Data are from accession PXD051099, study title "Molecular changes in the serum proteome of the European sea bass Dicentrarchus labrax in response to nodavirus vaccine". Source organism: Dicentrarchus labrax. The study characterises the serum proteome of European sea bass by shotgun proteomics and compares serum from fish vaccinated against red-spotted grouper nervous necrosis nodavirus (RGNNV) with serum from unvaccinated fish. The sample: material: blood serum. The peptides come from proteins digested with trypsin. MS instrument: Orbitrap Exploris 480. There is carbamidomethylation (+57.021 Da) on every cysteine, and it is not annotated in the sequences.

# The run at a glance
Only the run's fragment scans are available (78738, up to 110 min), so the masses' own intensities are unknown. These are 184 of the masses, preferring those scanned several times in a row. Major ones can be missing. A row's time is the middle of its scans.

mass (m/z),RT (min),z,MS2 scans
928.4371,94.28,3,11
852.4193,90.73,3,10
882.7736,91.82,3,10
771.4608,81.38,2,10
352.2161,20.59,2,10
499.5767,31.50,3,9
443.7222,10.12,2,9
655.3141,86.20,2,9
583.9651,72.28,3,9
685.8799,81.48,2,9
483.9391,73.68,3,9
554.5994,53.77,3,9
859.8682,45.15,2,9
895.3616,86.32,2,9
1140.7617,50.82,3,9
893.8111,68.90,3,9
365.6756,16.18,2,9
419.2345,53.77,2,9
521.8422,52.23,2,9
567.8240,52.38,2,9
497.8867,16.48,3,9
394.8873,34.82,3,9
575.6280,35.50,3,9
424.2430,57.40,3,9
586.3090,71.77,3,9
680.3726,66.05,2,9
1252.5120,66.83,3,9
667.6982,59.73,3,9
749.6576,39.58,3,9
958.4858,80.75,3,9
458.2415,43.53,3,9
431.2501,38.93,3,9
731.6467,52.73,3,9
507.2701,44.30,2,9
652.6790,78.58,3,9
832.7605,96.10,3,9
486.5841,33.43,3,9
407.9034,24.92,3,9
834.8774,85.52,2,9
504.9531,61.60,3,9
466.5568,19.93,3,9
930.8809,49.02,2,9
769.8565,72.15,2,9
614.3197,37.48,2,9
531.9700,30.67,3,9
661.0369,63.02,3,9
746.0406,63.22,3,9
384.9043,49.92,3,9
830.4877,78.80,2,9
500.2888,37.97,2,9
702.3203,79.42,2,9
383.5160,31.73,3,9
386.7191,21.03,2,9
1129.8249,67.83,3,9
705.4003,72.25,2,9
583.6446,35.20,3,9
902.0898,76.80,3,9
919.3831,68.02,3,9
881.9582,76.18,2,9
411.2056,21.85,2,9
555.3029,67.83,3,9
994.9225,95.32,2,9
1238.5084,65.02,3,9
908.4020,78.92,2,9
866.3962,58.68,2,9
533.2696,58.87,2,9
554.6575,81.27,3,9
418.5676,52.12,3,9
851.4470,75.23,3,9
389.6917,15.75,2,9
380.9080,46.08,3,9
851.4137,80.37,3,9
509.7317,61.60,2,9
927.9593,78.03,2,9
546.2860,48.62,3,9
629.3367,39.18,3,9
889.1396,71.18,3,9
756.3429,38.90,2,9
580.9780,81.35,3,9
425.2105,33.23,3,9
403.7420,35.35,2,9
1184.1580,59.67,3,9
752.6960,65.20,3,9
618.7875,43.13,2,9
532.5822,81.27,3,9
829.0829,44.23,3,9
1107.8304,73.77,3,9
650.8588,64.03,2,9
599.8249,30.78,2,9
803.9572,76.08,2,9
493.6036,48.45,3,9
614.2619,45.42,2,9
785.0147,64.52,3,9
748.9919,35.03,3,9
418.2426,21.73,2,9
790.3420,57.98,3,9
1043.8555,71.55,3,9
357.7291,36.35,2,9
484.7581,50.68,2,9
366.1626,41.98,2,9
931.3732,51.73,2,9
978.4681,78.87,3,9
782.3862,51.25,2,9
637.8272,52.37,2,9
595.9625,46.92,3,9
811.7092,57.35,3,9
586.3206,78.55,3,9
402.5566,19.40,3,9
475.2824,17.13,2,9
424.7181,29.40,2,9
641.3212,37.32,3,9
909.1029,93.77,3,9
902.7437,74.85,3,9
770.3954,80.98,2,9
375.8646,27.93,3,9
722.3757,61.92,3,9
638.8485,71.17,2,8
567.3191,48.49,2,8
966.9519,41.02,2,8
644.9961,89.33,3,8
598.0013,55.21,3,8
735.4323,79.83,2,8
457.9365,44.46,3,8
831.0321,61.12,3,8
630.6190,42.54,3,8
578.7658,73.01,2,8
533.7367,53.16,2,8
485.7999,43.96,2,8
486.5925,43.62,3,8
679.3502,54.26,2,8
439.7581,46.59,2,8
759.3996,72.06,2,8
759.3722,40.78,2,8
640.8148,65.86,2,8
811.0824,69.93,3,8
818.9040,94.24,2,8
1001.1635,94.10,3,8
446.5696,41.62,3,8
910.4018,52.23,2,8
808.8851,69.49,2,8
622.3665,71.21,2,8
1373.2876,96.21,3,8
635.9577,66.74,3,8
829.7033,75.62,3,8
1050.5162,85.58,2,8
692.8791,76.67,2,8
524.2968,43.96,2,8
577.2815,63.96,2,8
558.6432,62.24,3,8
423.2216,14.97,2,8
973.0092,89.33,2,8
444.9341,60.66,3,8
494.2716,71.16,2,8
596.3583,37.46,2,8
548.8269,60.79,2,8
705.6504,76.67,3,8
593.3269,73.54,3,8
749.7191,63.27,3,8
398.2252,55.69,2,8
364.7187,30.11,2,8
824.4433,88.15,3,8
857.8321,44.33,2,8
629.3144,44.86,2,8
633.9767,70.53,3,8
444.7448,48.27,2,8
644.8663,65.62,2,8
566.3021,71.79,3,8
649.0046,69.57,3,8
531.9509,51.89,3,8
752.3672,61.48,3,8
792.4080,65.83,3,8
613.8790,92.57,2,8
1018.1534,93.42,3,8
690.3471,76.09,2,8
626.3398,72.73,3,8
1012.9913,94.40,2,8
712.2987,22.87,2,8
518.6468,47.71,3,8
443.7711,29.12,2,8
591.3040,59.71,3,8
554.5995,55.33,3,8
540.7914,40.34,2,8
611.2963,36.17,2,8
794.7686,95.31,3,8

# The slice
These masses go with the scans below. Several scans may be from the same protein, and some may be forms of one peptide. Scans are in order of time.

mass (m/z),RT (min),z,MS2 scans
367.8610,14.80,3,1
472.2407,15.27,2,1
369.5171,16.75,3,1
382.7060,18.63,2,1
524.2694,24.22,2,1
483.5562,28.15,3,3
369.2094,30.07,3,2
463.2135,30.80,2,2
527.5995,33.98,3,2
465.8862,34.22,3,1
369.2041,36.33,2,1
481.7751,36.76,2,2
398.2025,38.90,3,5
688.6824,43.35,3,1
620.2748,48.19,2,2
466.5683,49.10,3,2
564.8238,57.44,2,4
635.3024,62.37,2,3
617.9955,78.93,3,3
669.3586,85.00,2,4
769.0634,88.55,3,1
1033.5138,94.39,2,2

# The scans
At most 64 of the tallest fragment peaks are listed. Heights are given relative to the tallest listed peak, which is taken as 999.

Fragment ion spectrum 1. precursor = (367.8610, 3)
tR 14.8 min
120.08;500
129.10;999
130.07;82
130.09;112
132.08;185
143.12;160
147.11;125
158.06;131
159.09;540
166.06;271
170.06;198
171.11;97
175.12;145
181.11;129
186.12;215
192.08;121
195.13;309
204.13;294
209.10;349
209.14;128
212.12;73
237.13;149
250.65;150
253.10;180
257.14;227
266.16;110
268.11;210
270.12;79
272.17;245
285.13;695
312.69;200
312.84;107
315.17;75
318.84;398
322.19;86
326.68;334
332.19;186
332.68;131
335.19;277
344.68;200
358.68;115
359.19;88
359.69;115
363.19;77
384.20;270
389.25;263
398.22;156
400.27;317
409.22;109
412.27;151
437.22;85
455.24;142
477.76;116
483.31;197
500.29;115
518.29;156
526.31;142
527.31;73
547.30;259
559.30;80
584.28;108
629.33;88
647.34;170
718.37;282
Assignment: FHVAEEGKGK - 99%
Annotated peaks:
147.11 → y(1)
204.13 → y(2)
389.25 → y(4)
195.13 → y(4)++
518.29 → y(5)
647.34 → y(6)
718.37 → y(7)
359.69 → y(7)++
409.22 → y(8)++
477.76 → y(9)++
318.84 → y(9)+++
285.13 → b(2)
384.20 → b(3)
455.24 → b(4)
584.28 → b(5)
129.10 → y(1)-H2O
130.09 → y(1)-NH3
186.12 → y(2)-H2O
500.29 → y(5)-H2O
250.65 → y(5)-H2O++
629.33 → y(6)-H2O
315.17 → y(6)-H2O++
257.14 → a(2)
437.22 → internal HVAE
120.08 → immonium F

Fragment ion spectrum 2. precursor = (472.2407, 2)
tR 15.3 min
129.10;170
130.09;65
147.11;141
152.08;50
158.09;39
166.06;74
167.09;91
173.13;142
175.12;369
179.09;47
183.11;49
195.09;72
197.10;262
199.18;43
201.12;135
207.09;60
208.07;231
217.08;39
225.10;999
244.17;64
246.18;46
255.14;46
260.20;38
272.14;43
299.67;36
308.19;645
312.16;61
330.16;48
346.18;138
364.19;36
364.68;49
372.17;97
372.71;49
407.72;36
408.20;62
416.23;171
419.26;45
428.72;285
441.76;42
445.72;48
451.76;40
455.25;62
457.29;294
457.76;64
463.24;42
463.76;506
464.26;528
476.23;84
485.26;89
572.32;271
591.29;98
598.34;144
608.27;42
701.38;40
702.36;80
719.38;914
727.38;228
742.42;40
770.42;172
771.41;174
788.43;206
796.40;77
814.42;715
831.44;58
Assignment: SHFDGRPK - 99%
Annotated peaks:
147.11 → y(1)
244.17 → y(2)
457.29 → y(4)
572.32 → y(5)
719.38 → y(6)
428.72 → y(7)++
225.10 → b(2)
372.17 → b(3)
129.10 → y(1)-H2O
130.09 → y(1)-NH3
701.38 → y(6)-H2O
702.36 → y(6)-NH3
207.09 → b(2)-H2O
197.10 → a(2)
463.24 → precursor-H2O++
476.23 → internal FDGR

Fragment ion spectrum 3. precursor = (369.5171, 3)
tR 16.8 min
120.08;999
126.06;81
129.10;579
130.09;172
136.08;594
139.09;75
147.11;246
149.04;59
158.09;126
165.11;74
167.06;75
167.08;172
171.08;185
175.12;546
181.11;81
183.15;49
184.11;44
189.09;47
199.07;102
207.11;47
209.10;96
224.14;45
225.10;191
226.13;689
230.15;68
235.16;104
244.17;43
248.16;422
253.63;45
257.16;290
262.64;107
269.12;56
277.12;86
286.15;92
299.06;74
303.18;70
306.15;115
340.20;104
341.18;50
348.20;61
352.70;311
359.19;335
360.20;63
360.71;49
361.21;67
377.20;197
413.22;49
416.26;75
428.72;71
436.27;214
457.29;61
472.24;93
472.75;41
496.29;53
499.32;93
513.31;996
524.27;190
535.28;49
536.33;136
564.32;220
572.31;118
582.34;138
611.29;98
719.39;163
Relative to scan 2, the neutral mass is about 163.06 Da heavier. Shared peaks include that scan's y(1), y(2), y(4), y(5), y(6) and y(7)++.
Assignment: YSHFDGRPK - 98%
Annotated peaks:
147.11 → y(1)
244.17 → y(2)
457.29 → y(4)
572.31 → y(5)
719.39 → y(6)
428.72 → y(7)++
286.15 → y(7)+++
472.24 → y(8)++
129.10 → y(1)-H2O
130.09 → y(1)-NH3
120.08 → immonium F
136.08 → immonium Y

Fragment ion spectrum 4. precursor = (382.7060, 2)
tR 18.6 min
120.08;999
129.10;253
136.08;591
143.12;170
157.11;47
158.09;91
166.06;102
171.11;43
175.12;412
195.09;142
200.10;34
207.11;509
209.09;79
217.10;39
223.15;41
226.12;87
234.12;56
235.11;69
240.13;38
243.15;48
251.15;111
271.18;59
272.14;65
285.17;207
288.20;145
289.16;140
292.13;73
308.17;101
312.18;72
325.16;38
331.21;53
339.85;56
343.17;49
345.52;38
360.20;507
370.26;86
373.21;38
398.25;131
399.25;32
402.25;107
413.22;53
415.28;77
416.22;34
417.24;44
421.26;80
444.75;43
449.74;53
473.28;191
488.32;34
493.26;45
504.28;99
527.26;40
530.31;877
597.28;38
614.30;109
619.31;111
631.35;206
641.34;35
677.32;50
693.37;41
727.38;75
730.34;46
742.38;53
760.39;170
Assignment: AYGAAVGR - 99%
Annotated peaks:
175.12 → y(1)
331.21 → y(3)
402.25 → y(4)
473.28 → y(5)
530.31 → y(6)
693.37 → y(7)
235.11 → b(2)
292.13 → b(3)
157.11 → y(1)-H2O
158.09 → y(1)-NH3
217.10 → b(2)-H2O
207.11 → a(2)
200.10 → internal GAA
136.08 → immonium Y
Apparently also in the isolation window: IHGILSNTHR, 3+, precursor 383.22. Ions: b(2) 251.15, b(3) 308.17, y(2) 312.18, y(3) 413.22, b(4) 421.26, y(5) 614.30, y(6) 727.38

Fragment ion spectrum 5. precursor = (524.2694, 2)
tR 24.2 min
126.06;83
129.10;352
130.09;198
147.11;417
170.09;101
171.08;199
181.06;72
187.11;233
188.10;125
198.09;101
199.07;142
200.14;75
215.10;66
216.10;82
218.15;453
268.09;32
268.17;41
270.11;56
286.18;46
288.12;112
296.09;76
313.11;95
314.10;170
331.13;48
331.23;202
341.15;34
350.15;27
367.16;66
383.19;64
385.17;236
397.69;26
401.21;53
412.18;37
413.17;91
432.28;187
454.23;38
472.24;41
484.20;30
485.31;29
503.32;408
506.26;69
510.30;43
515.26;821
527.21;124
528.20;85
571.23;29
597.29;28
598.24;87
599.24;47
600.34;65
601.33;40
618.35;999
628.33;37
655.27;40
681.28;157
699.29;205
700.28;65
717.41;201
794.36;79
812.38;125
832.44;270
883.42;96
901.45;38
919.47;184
Assignment: QSDVDATLAK - 99%
Annotated peaks:
147.11 → y(1)
218.15 → y(2)
331.23 → y(3)
432.28 → y(4)
503.32 → y(5)
618.35 → y(6)
717.41 → y(7)
832.44 → y(8)
919.47 → y(9)
216.10 → b(2)
331.13 → b(3)
129.10 → y(1)-H2O
130.09 → y(1)-NH3
200.14 → y(2)-H2O
485.31 → y(5)-H2O
600.34 → y(6)-H2O
198.09 → b(2)-H2O
199.07 → b(2)-NH3
313.11 → b(3)-H2O
314.10 → b(3)-NH3
412.18 → b(4)-H2O
413.17 → b(4)-NH3
527.21 → b(5)-H2O
528.20 → b(5)-NH3
598.24 → b(6)-H2O
699.29 → b(7)-H2O
700.28 → b(7)-NH3
812.38 → b(8)-H2O
883.42 → b(9)-H2O
188.10 → a(2)
515.26 → precursor-H2O++
187.11 → internal DV-CO
215.10 → internal DV
268.17 → internal ATL-H2O
270.11 → internal DAT-H2O
286.18 → internal ATL
288.12 → internal DAT

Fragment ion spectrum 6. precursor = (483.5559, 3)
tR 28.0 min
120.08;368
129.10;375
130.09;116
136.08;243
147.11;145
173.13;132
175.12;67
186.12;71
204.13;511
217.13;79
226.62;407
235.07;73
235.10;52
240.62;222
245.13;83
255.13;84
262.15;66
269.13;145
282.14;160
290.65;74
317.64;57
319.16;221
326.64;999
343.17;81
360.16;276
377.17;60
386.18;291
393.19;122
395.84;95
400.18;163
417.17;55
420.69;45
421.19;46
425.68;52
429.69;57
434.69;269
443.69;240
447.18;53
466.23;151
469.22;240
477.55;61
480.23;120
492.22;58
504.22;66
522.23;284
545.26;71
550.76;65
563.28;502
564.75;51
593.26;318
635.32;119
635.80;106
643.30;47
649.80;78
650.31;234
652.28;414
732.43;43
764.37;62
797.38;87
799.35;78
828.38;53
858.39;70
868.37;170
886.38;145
Assignment: ARDHGDFSPFDGK - 99%
Annotated peaks:
147.11 → y(1)
204.13 → y(2)
319.16 → y(3)
466.23 → y(4)
563.28 → y(5)
282.14 → y(5)++
650.31 → y(6)
797.38 → y(7)
343.17 → b(3)
480.23 → b(4)
240.62 → b(4)++
269.13 → b(5)++
652.28 → b(6)
326.64 → b(6)++
799.35 → b(7)
400.18 → b(7)++
886.38 → b(8)
443.69 → b(8)++
492.22 → b(9)++
129.10 → y(1)-H2O
130.09 → y(1)-NH3
186.12 → y(2)-H2O
317.64 → b(6)-H2O++
868.37 → b(8)-H2O
434.69 → b(8)-H2O++
858.39 → a(8)
477.55 → precursor-H2O+++
217.13 → internal PF-CO
235.10 → internal FS
245.13 → internal PF
360.16 → internal PFD
417.17 → internal PFDG
447.18 → internal DFSP
120.08 → immonium F

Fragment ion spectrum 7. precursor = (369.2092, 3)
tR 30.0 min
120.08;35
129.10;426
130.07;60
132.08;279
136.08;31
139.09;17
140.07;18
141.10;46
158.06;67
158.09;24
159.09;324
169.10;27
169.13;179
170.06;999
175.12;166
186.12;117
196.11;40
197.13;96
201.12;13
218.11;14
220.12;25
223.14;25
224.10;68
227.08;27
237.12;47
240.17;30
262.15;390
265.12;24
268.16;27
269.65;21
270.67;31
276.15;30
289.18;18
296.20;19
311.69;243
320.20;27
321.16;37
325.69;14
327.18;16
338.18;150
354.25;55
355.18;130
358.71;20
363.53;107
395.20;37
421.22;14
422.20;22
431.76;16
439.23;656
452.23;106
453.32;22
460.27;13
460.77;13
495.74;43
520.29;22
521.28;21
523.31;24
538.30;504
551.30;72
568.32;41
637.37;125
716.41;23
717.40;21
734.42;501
Assignment: WGKPVVTYR - 99%
Annotated peaks:
175.12 → y(1)
338.18 → y(2)
439.23 → y(3)
220.12 → y(3)++
538.30 → y(4)
269.65 → y(4)++
637.37 → y(5)
734.42 → y(6)
431.76 → y(7)++
460.27 → y(8)++
568.32 → b(5)
158.09 → y(1)-NH3
321.16 → y(2)-NH3
421.22 → y(3)-H2O
422.20 → y(3)-NH3
520.29 → y(4)-H2O
716.41 → y(6)-H2O
358.71 → y(6)-H2O++
355.18 → b(3)-NH3
452.23 → b(4)-NH3
551.30 → b(5)-NH3
276.15 → b(5)-NH3++
325.69 → b(6)-NH3++
363.53 → precursor-NH3+++
169.13 → internal PV-CO
186.12 → internal GK
197.13 → internal PV
201.12 → internal VT
237.12 → internal TY-CO
265.12 → internal TY
296.20 → internal PVV
136.08 → immonium Y
159.09 → immonium W
460.77 → y(8)++ isotope

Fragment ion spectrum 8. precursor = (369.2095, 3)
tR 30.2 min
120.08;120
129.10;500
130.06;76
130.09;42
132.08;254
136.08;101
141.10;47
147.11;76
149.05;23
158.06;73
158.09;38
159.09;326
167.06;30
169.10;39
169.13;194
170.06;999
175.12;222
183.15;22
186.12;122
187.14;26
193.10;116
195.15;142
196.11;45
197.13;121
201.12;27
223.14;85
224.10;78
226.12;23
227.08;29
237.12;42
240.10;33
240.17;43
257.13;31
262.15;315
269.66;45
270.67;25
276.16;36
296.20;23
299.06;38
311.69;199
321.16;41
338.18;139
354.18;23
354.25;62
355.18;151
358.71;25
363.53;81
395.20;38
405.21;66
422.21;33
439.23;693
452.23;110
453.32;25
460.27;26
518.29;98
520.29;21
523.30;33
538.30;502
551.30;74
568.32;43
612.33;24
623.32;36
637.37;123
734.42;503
The same precursor as scan 7 and at about the same time. Shared peaks include scan 7's b(5), y(1), y(2), y(3), y(4), y(5), y(6) and y(8)++.
Assignment: WGKPVVTYR - 99%
Annotated peaks:
175.12 → y(1)
338.18 → y(2)
439.23 → y(3)
538.30 → y(4)
637.37 → y(5)
734.42 → y(6)
460.27 → y(8)++
568.32 → b(5)
158.09 → y(1)-NH3
321.16 → y(2)-NH3
422.21 → y(3)-NH3
520.29 → y(4)-H2O
358.71 → y(6)-H2O++
355.18 → b(3)-NH3
452.23 → b(4)-NH3
551.30 → b(5)-NH3
363.53 → precursor-NH3+++
169.13 → internal PV-CO
186.12 → internal GK
197.13 → internal PV
201.12 → internal VT
296.20 → internal PVV
136.08 → immonium Y
159.09 → immonium W

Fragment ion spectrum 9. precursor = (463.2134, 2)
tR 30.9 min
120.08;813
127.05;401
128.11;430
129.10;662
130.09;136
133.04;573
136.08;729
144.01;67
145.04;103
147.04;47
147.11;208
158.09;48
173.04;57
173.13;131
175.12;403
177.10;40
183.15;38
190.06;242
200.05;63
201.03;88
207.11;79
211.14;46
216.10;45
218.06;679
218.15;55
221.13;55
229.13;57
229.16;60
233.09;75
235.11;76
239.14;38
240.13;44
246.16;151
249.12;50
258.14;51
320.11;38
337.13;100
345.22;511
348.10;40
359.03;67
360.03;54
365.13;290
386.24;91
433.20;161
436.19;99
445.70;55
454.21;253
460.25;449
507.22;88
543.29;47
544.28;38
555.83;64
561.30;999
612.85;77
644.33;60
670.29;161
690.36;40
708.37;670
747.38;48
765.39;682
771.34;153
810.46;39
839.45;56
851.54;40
Assignment: CGFTDVAR - 99%
Annotated peaks:
175.12 → y(1)
246.16 → y(2)
345.22 → y(3)
460.25 → y(4)
561.30 → y(5)
708.37 → y(6)
765.39 → y(7)
218.06 → b(2)
365.13 → b(3)
158.09 → y(1)-NH3
229.13 → y(2)-NH3
543.29 → y(5)-H2O
690.36 → y(6)-H2O
747.38 → y(7)-H2O
200.05 → b(2)-H2O
133.04 → a(1)
190.06 → a(2)
337.13 → a(3)
454.21 → precursor-H2O++
221.13 → internal FT-CO
249.12 → internal FT
120.08 → immonium F

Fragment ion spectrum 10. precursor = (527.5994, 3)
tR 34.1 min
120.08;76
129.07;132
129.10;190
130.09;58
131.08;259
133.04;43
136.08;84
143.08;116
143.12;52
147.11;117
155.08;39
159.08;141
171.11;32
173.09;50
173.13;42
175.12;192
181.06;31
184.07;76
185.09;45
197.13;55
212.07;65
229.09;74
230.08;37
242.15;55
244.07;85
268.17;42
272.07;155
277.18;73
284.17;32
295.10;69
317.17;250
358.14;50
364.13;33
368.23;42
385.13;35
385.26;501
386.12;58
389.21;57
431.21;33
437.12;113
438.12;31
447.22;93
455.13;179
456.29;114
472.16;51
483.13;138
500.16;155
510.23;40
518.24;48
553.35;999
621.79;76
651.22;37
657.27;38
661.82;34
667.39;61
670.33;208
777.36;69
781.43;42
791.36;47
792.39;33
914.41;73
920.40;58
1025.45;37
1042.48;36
Assignment: AAVPSIQHCLDNGAK - 99%
Annotated peaks:
147.11 → y(1)
389.21 → y(4)
777.36 → y(7)
914.41 → y(8)
1042.48 → y(9)
621.79 → y(11)++
670.33 → y(12)++
447.22 → y(12)+++
143.08 → b(2)
242.15 → b(3)
667.39 → b(7)
129.10 → y(1)-H2O
130.09 → y(1)-NH3
1025.45 → y(9)-NH3
661.82 → y(12)-NH3++
133.04 → immonium C(cam)

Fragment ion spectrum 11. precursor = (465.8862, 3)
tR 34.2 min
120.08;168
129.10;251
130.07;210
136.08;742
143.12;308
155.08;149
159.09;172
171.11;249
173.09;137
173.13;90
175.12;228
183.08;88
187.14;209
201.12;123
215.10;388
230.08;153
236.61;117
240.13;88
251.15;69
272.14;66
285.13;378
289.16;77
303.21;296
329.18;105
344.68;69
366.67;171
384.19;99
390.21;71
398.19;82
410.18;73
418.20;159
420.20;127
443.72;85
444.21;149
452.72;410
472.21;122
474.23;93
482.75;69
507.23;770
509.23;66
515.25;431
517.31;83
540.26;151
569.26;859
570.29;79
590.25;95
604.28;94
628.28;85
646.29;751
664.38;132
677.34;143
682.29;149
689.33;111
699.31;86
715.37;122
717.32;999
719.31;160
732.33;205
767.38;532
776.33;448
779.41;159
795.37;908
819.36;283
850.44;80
Assignment: RSSSWDGISMNR - 99%
Annotated peaks:
175.12 → y(1)
289.16 → y(2)
420.20 → y(3)
507.23 → y(4)
677.34 → y(6)
604.28 → b(5)
719.31 → b(6)
776.33 → b(7)
272.14 → y(2)-NH3
159.09 → immonium W

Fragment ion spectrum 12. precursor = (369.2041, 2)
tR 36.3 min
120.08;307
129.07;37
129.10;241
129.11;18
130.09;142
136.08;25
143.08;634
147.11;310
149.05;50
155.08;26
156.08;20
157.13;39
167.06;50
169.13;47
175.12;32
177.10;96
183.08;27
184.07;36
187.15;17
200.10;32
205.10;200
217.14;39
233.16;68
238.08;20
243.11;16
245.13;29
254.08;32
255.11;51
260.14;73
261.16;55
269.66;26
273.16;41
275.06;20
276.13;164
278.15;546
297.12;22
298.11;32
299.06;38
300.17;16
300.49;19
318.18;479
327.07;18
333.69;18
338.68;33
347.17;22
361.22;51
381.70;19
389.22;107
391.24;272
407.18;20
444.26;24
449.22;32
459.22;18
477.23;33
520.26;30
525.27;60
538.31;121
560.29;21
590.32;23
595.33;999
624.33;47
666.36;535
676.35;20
Assignment: AAGFLMK - 99%
Annotated peaks:
147.11 → y(1)
278.15 → y(2)
391.24 → y(3)
538.31 → y(4)
269.66 → y(4)++
595.33 → y(5)
666.36 → y(6)
333.69 → y(6)++
143.08 → b(2)
200.10 → b(3)
347.17 → b(4)
129.10 → y(1)-H2O
130.09 → y(1)-NH3
260.14 → y(2)-H2O
129.07 → internal AG
177.10 → internal GF-CO
205.10 → internal GF
217.14 → internal LM-CO
233.16 → internal FL-CO
245.13 → internal LM
261.16 → internal FL
276.13 → internal AGF
318.18 → internal GFL
389.22 → internal AGFL
449.22 → internal GFLM
120.08 → immonium F

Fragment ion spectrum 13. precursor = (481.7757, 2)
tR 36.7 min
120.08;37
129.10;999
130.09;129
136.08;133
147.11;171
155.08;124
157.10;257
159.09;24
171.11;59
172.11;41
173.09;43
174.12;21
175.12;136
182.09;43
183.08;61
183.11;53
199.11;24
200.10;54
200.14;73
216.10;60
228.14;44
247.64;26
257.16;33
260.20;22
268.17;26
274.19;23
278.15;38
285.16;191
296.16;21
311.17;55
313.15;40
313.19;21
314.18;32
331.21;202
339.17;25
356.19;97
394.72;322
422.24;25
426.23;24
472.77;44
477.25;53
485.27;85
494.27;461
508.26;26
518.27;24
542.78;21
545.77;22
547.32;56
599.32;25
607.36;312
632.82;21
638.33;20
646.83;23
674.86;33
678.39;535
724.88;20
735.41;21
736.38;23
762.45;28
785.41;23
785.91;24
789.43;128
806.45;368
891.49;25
Assignment: GVQAIYGVR - 99%
Annotated peaks:
175.12 → y(1)
274.19 → y(2)
331.21 → y(3)
494.27 → y(4)
247.64 → y(4)++
607.36 → y(5)
678.39 → y(6)
806.45 → y(7)
157.10 → b(2)
285.16 → b(3)
356.19 → b(4)
314.18 → y(3)-NH3
477.25 → y(4)-NH3
789.43 → y(7)-NH3
339.17 → b(4)-NH3
129.10 → a(2)
257.16 → a(3)
472.77 → precursor-H2O++
172.11 → internal QA-CO
200.10 → internal QA
200.14 → internal VQ-CO
228.14 → internal VQ
313.19 → internal QAI
136.08 → immonium Y

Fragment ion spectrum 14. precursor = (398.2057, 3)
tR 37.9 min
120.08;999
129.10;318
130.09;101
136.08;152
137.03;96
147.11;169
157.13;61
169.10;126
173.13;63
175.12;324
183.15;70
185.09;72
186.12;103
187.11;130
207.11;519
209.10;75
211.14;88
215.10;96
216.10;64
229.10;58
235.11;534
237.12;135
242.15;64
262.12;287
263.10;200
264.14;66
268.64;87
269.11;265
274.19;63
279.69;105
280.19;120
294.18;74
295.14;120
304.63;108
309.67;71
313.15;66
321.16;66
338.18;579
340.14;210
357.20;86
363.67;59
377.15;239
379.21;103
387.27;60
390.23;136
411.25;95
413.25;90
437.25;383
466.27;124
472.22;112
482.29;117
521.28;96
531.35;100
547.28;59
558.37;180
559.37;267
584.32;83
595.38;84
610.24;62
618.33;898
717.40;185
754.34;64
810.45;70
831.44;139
Assignment: VDFNVPMKDK - 99%
Annotated peaks:
147.11 → y(1)
390.23 → y(3)
521.28 → y(4)
618.33 → y(5)
309.67 → y(5)++
717.40 → y(6)
831.44 → y(7)
547.28 → y(9)++
215.10 → b(2)
129.10 → y(1)-H2O
130.09 → y(1)-NH3
187.11 → a(2)
357.20 → internal PMK
377.15 → internal DFN
472.22 → internal PMKD
120.08 → immonium F

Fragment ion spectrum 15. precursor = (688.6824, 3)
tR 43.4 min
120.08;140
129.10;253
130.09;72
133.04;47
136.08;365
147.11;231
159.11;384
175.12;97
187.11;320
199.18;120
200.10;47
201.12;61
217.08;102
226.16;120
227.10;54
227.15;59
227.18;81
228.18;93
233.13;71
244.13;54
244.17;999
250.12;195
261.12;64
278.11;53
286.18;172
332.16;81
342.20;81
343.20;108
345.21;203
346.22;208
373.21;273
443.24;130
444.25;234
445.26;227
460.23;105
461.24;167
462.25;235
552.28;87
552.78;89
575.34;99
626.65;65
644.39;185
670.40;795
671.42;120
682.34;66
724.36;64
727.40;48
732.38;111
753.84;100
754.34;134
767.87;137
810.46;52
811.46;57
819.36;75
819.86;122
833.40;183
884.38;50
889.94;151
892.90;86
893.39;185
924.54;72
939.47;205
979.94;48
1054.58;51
Assignment: SVVLMSHLGRPDGNPMPEK - 85%
Annotated peaks:
147.11 → y(1)
373.21 → y(3)
724.36 → y(13)++
767.87 → y(14)++
833.40 → y(15)++
889.94 → y(16)++
939.47 → y(17)++
626.65 → y(17)+++
187.11 → b(2)
286.18 → b(3)
732.38 → b(14)++
129.10 → y(1)-H2O
130.09 → y(1)-NH3
159.11 → a(2)
332.16 → internal LMS

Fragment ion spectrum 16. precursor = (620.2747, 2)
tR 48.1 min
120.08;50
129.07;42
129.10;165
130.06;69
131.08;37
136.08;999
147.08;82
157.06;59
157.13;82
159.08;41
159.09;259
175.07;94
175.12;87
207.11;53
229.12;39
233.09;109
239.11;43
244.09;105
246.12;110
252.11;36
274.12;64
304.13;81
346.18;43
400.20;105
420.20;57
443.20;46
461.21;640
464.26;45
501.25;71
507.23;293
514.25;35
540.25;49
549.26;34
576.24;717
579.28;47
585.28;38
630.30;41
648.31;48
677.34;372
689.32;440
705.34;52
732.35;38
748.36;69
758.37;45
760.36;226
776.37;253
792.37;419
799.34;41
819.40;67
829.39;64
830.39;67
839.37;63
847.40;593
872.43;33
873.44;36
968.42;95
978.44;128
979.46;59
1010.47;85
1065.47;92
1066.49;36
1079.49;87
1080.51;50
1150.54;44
Against scan 11, this peptide measures about 156.10 Da lighter. Recurring here: that scan's y(1), y(3), y(4) and y(6).
Assignment: SSSWDGISMNR - 99%
Annotated peaks:
175.12 → y(1)
420.20 → y(3)
507.23 → y(4)
677.34 → y(6)
792.37 → y(7)
978.44 → y(8)
1065.47 → y(9)
175.07 → b(2)
157.06 → b(2)-H2O
244.09 → b(3)-H2O
147.08 → a(2)
159.09 → immonium W

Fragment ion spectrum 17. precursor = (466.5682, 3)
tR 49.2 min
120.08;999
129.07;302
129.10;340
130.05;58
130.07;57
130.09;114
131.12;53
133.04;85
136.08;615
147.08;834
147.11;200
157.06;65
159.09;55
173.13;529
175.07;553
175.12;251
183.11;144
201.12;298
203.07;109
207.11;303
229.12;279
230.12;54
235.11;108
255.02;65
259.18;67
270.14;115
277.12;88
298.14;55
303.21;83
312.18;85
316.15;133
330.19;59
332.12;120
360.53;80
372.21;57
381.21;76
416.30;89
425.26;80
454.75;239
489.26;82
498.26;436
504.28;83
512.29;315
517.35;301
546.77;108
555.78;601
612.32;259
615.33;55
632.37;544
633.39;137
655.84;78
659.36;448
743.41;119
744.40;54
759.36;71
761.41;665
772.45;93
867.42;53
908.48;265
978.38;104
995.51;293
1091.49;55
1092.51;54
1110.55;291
Assignment: SSLDSFEDTLRK - 99%
Annotated peaks:
147.11 → y(1)
303.21 → y(2)
416.30 → y(3)
517.35 → y(4)
259.18 → y(4)++
632.37 → y(5)
761.41 → y(6)
381.21 → y(6)++
908.48 → y(7)
454.75 → y(7)++
995.51 → y(8)
498.26 → y(8)++
1110.55 → y(9)
555.78 → y(9)++
612.32 → y(10)++
655.84 → y(11)++
175.07 → b(2)
129.10 → y(1)-H2O
130.09 → y(1)-NH3
743.41 → y(6)-H2O
372.21 → y(6)-H2O++
489.26 → y(8)-H2O++
546.77 → y(9)-H2O++
157.06 → b(2)-H2O
270.14 → b(3)-H2O
147.08 → a(2)
173.13 → internal SL-CO
183.11 → internal SL-H2O
201.12 → internal SL
203.07 → internal DS
207.11 → internal SF-CO
229.12 → internal LD
235.11 → internal SF
277.12 → internal FE
298.14 → internal SLD-H2O
316.15 → internal SLD
120.08 → immonium F

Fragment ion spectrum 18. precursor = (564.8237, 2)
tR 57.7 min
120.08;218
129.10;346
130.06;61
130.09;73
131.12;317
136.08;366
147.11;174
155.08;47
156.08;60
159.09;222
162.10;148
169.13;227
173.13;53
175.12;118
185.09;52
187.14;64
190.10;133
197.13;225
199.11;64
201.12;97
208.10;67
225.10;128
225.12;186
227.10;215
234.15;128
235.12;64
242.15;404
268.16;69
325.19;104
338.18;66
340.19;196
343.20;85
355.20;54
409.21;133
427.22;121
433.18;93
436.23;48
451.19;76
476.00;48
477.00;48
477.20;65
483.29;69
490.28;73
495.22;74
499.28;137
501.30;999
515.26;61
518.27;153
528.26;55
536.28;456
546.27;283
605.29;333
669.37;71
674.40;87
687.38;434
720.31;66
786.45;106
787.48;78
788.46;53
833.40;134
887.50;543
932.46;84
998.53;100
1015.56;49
Assignment: IQTVWPGISK - 99%
Annotated peaks:
147.11 → y(1)
234.15 → y(2)
501.30 → y(5)
687.38 → y(6)
786.45 → y(7)
887.50 → y(8)
1015.56 → y(9)
242.15 → b(2)
343.20 → b(3)
129.10 → y(1)-H2O
130.09 → y(1)-NH3
483.29 → y(5)-H2O
669.37 → y(6)-H2O
998.53 → y(9)-NH3
499.28 → y(9)-H2O++
225.12 → b(2)-NH3
325.19 → b(3)-H2O
268.16 → internal PGI
355.20 → internal PGIS
515.26 → internal QTVW
159.09 → immonium W

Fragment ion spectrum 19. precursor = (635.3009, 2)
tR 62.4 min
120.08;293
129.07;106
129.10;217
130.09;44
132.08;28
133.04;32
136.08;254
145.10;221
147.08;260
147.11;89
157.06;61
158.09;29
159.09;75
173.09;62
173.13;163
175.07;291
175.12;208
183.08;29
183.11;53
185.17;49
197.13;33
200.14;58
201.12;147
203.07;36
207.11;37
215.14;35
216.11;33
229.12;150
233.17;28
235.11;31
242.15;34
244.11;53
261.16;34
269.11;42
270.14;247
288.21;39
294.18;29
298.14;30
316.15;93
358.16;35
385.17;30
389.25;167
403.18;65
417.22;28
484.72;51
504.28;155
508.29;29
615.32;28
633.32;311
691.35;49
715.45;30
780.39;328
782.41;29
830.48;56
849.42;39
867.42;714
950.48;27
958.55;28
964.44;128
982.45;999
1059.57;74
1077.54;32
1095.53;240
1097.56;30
Compared with scan 17, the neutral mass is about 128.10 Da lighter. The peaks in common include that scan's b(2). Shifted by that mass: that scan's y(2) to 175.12 (y(1) here), y(3) to 288.21 (y(2) here), y(4) to 389.25 (y(3) here), y(5) to 504.28 (y(4) here), y(6) to 633.32 (y(5) here).
Assignment: SSLDSFEDTLR - 99%
Annotated peaks:
175.12 → y(1)
288.21 → y(2)
389.25 → y(3)
504.28 → y(4)
633.32 → y(5)
780.39 → y(6)
867.42 → y(7)
982.45 → y(8)
1095.53 → y(9)
175.07 → b(2)
403.18 → b(4)
158.09 → y(1)-NH3
615.32 → y(5)-H2O
964.44 → y(8)-H2O
157.06 → b(2)-H2O
270.14 → b(3)-H2O
385.17 → b(4)-H2O
147.08 → a(2)
173.13 → internal SL-CO
183.11 → internal SL-H2O
197.13 → internal TL-H2O
201.12 → internal SL
203.07 → internal DS
215.14 → internal TL
229.12 → internal LD
298.14 → internal SLD-H2O
316.15 → internal SLD
120.08 → immonium F

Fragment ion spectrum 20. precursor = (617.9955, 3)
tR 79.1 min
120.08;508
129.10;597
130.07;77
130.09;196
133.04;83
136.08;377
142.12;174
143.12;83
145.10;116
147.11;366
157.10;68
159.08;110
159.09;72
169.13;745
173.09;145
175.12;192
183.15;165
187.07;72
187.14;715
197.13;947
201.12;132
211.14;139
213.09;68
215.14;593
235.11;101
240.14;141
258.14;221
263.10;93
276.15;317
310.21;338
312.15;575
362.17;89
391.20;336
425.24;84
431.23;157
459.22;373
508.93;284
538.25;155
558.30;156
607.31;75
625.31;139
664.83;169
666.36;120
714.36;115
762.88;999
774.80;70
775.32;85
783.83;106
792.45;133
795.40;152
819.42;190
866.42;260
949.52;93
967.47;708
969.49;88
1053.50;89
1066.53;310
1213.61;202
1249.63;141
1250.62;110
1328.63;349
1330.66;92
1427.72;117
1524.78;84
Assignment: ITLPVDFVTAEKFDEK - 99%
Annotated peaks:
147.11 → y(1)
276.15 → y(2)
538.25 → y(4)
666.36 → y(5)
795.40 → y(6)
866.42 → y(7)
967.47 → y(8)
1066.53 → y(9)
1213.61 → y(10)
607.31 → y(10)++
1328.63 → y(11)
664.83 → y(11)++
1427.72 → y(12)
714.36 → y(12)++
1524.78 → y(13)
762.88 → y(13)++
508.93 → y(13)+++
819.42 → y(14)++
215.14 → b(2)
129.10 → y(1)-H2O
130.09 → y(1)-NH3
258.14 → y(2)-H2O
197.13 → b(2)-H2O
310.21 → b(3)-H2O
187.14 → a(2)
145.10 → internal TA-CO
173.09 → internal TA
183.15 → internal LP-CO
201.12 → internal VT
211.14 → internal LP
235.11 → internal DF-CO
263.10 → internal DF
312.15 → internal PVD
362.17 → internal VDF
391.20 → internal KFD
425.24 → internal LPVD
459.22 → internal PVDF
120.08 → immonium F

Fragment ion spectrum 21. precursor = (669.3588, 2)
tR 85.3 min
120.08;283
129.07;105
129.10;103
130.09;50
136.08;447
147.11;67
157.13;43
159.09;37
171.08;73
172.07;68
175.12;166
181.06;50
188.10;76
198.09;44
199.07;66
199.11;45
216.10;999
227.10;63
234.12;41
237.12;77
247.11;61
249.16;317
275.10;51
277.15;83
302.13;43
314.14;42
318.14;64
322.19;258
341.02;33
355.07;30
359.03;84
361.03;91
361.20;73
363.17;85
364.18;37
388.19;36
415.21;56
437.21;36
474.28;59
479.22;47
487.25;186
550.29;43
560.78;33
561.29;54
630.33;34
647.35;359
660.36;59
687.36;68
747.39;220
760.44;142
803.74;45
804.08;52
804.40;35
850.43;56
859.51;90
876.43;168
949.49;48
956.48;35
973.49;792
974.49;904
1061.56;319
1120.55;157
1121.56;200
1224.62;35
Assignment: LYSDVIPLDFR - 99%
Annotated peaks:
175.12 → y(1)
322.19 → y(2)
647.35 → y(5)
760.44 → y(6)
859.51 → y(7)
1061.56 → y(9)
1224.62 → y(10)
277.15 → b(2)
479.22 → b(4)
630.33 → y(5)-NH3
249.16 → a(2)
302.13 → internal SDV
120.08 → immonium F
136.08 → immonium Y
Apparently also in the isolation window: TNFPESWLWR, 2+, precursor 668.33. Ions: b(2) 216.10, y(2) 361.20, b(3) 363.17, y(3) 474.28, y(4) 660.36, y(5) 747.39, y(6) 876.43, y(7) 973.49, y(8) 1120.55

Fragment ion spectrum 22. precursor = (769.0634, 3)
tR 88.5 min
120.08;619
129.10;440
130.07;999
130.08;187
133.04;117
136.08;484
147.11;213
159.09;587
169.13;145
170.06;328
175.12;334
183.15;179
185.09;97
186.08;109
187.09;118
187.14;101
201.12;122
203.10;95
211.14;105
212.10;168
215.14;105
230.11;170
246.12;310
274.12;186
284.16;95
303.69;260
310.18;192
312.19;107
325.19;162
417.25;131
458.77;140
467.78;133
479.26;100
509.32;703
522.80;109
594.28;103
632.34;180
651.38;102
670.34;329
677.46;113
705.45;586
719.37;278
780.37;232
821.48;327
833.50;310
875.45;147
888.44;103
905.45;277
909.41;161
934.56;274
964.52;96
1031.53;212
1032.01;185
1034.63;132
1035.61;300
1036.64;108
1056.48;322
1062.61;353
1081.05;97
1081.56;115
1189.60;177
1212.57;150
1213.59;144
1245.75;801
Assignment: AKQIVWNGPVGVFEWDNFAK - 90%
Annotated peaks:
147.11 → y(1)
479.26 → y(4)
780.37 → y(6)
909.41 → y(7)
1056.48 → y(8)
1212.57 → y(10)
129.10 → y(1)-H2O
130.08 → y(1)-NH3
201.12 → y(2)-NH3
905.45 → b(16)-NH3++
120.08 → immonium F
159.09 → immonium W
Apparently also in the isolation window: RPAAIPVQTQPLTLGILLDYK, 3+, precursor 769.79. Ions: y(2) 310.18, b(5) 509.32, y(7) 821.48, b(8) 833.50, y(8) 934.56, y(9) 1035.61, b(10) 1062.61, y(11) 1245.75

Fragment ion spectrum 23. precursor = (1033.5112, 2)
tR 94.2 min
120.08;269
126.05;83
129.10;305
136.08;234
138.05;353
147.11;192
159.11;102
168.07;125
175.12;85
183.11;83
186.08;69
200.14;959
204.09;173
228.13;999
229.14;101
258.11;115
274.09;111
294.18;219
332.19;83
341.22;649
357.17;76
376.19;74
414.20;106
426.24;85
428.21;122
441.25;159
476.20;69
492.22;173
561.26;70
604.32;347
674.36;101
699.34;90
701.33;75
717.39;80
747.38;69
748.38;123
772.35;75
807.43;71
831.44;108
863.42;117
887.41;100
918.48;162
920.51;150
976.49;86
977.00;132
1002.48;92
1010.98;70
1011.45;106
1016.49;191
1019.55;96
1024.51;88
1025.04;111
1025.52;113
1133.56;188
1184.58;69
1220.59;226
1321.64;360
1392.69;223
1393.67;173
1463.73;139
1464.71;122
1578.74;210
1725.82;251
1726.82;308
Assignment: NLIFDAATSSQSNIYFFK - 99%
Annotated peaks:
147.11 → y(1)
294.18 → y(2)
441.25 → y(3)
604.32 → y(4)
717.39 → y(5)
831.44 → y(6)
918.48 → y(7)
1133.56 → y(9)
1220.59 → y(10)
1321.64 → y(11)
1392.69 → y(12)
1463.73 → y(13)
1578.74 → y(14)
1725.82 → y(15)
863.42 → y(15)++
976.49 → y(17)++
228.13 → b(2)
341.22 → b(3)
674.36 → b(6)
129.10 → y(1)-H2O
1002.48 → b(10)-H2O
200.14 → a(2)
1024.51 → precursor-H2O++
258.11 → internal DAA
376.19 → internal IFD
120.08 → immonium F
136.08 → immonium Y
977.00 → y(17)++ isotope
1726.82 → y(15) isotope

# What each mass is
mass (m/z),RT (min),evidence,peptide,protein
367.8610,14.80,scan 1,FHVAEEGKGK,pgk1
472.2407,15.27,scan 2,SHFDGRPK,mmp30
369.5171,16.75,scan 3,YSHFDGRPK,mmp30
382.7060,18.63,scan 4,AYGAAVGR,pgk1
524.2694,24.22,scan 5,QSDVDATLAK,mmp30
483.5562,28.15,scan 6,ARDHGDFSPFDGK,mmp30
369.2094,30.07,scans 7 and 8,WGKPVVTYR,mmp30
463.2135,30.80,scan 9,CGFTDVAR,mmp30
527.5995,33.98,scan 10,AAVPSIQHCLDNGAK,pgk1
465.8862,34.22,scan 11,RSSSWDGISMNR,mmp30
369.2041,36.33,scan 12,AAGFLMK,pgk1
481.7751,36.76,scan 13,GVQAIYGVR,mmp30
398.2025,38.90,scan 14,VDFNVPMKDK,pgk1
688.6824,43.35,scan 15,SVVLMSHLGRPDGNPMPEK,pgk1
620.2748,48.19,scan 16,SSSWDGISMNR,mmp30
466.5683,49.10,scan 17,SSLDSFEDTLRK,mmp30
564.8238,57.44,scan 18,IQTVWPGISK,mmp30
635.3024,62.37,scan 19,SSLDSFEDTLR,mmp30
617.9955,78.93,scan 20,ITLPVDFVTAEKFDEK,pgk1
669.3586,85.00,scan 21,LYSDVIPLDFR,mmp30
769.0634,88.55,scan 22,AKQIVWNGPVGVFEWDNFAK,pgk1
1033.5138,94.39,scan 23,NLIFDAATSSQSNIYFFK,mmp30

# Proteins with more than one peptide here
- Scans 1, 4, 10, 12, 14, 15, 20 and 22: 8 peptides of Phosphoglycerate kinase (pgk1, A0A8C4IFY6). These scans cover residues 23-32, 42-75, 124-133, 186-192, 281-296 and 324-351 of its 418 residues.
- Scans 2, 3, 5, 6, 7, 8, 9, 11, 13, 16, 17, 18, 19, 21 and 23: 14 peptides of Matrix metallopeptidase 30 (mmp30, A0A8C4EDA1). These scans cover residues 57-68, 94-119, 129-138, 142-152, 167-179, 259-267, 309-326 and 333-354 of its 490 residues.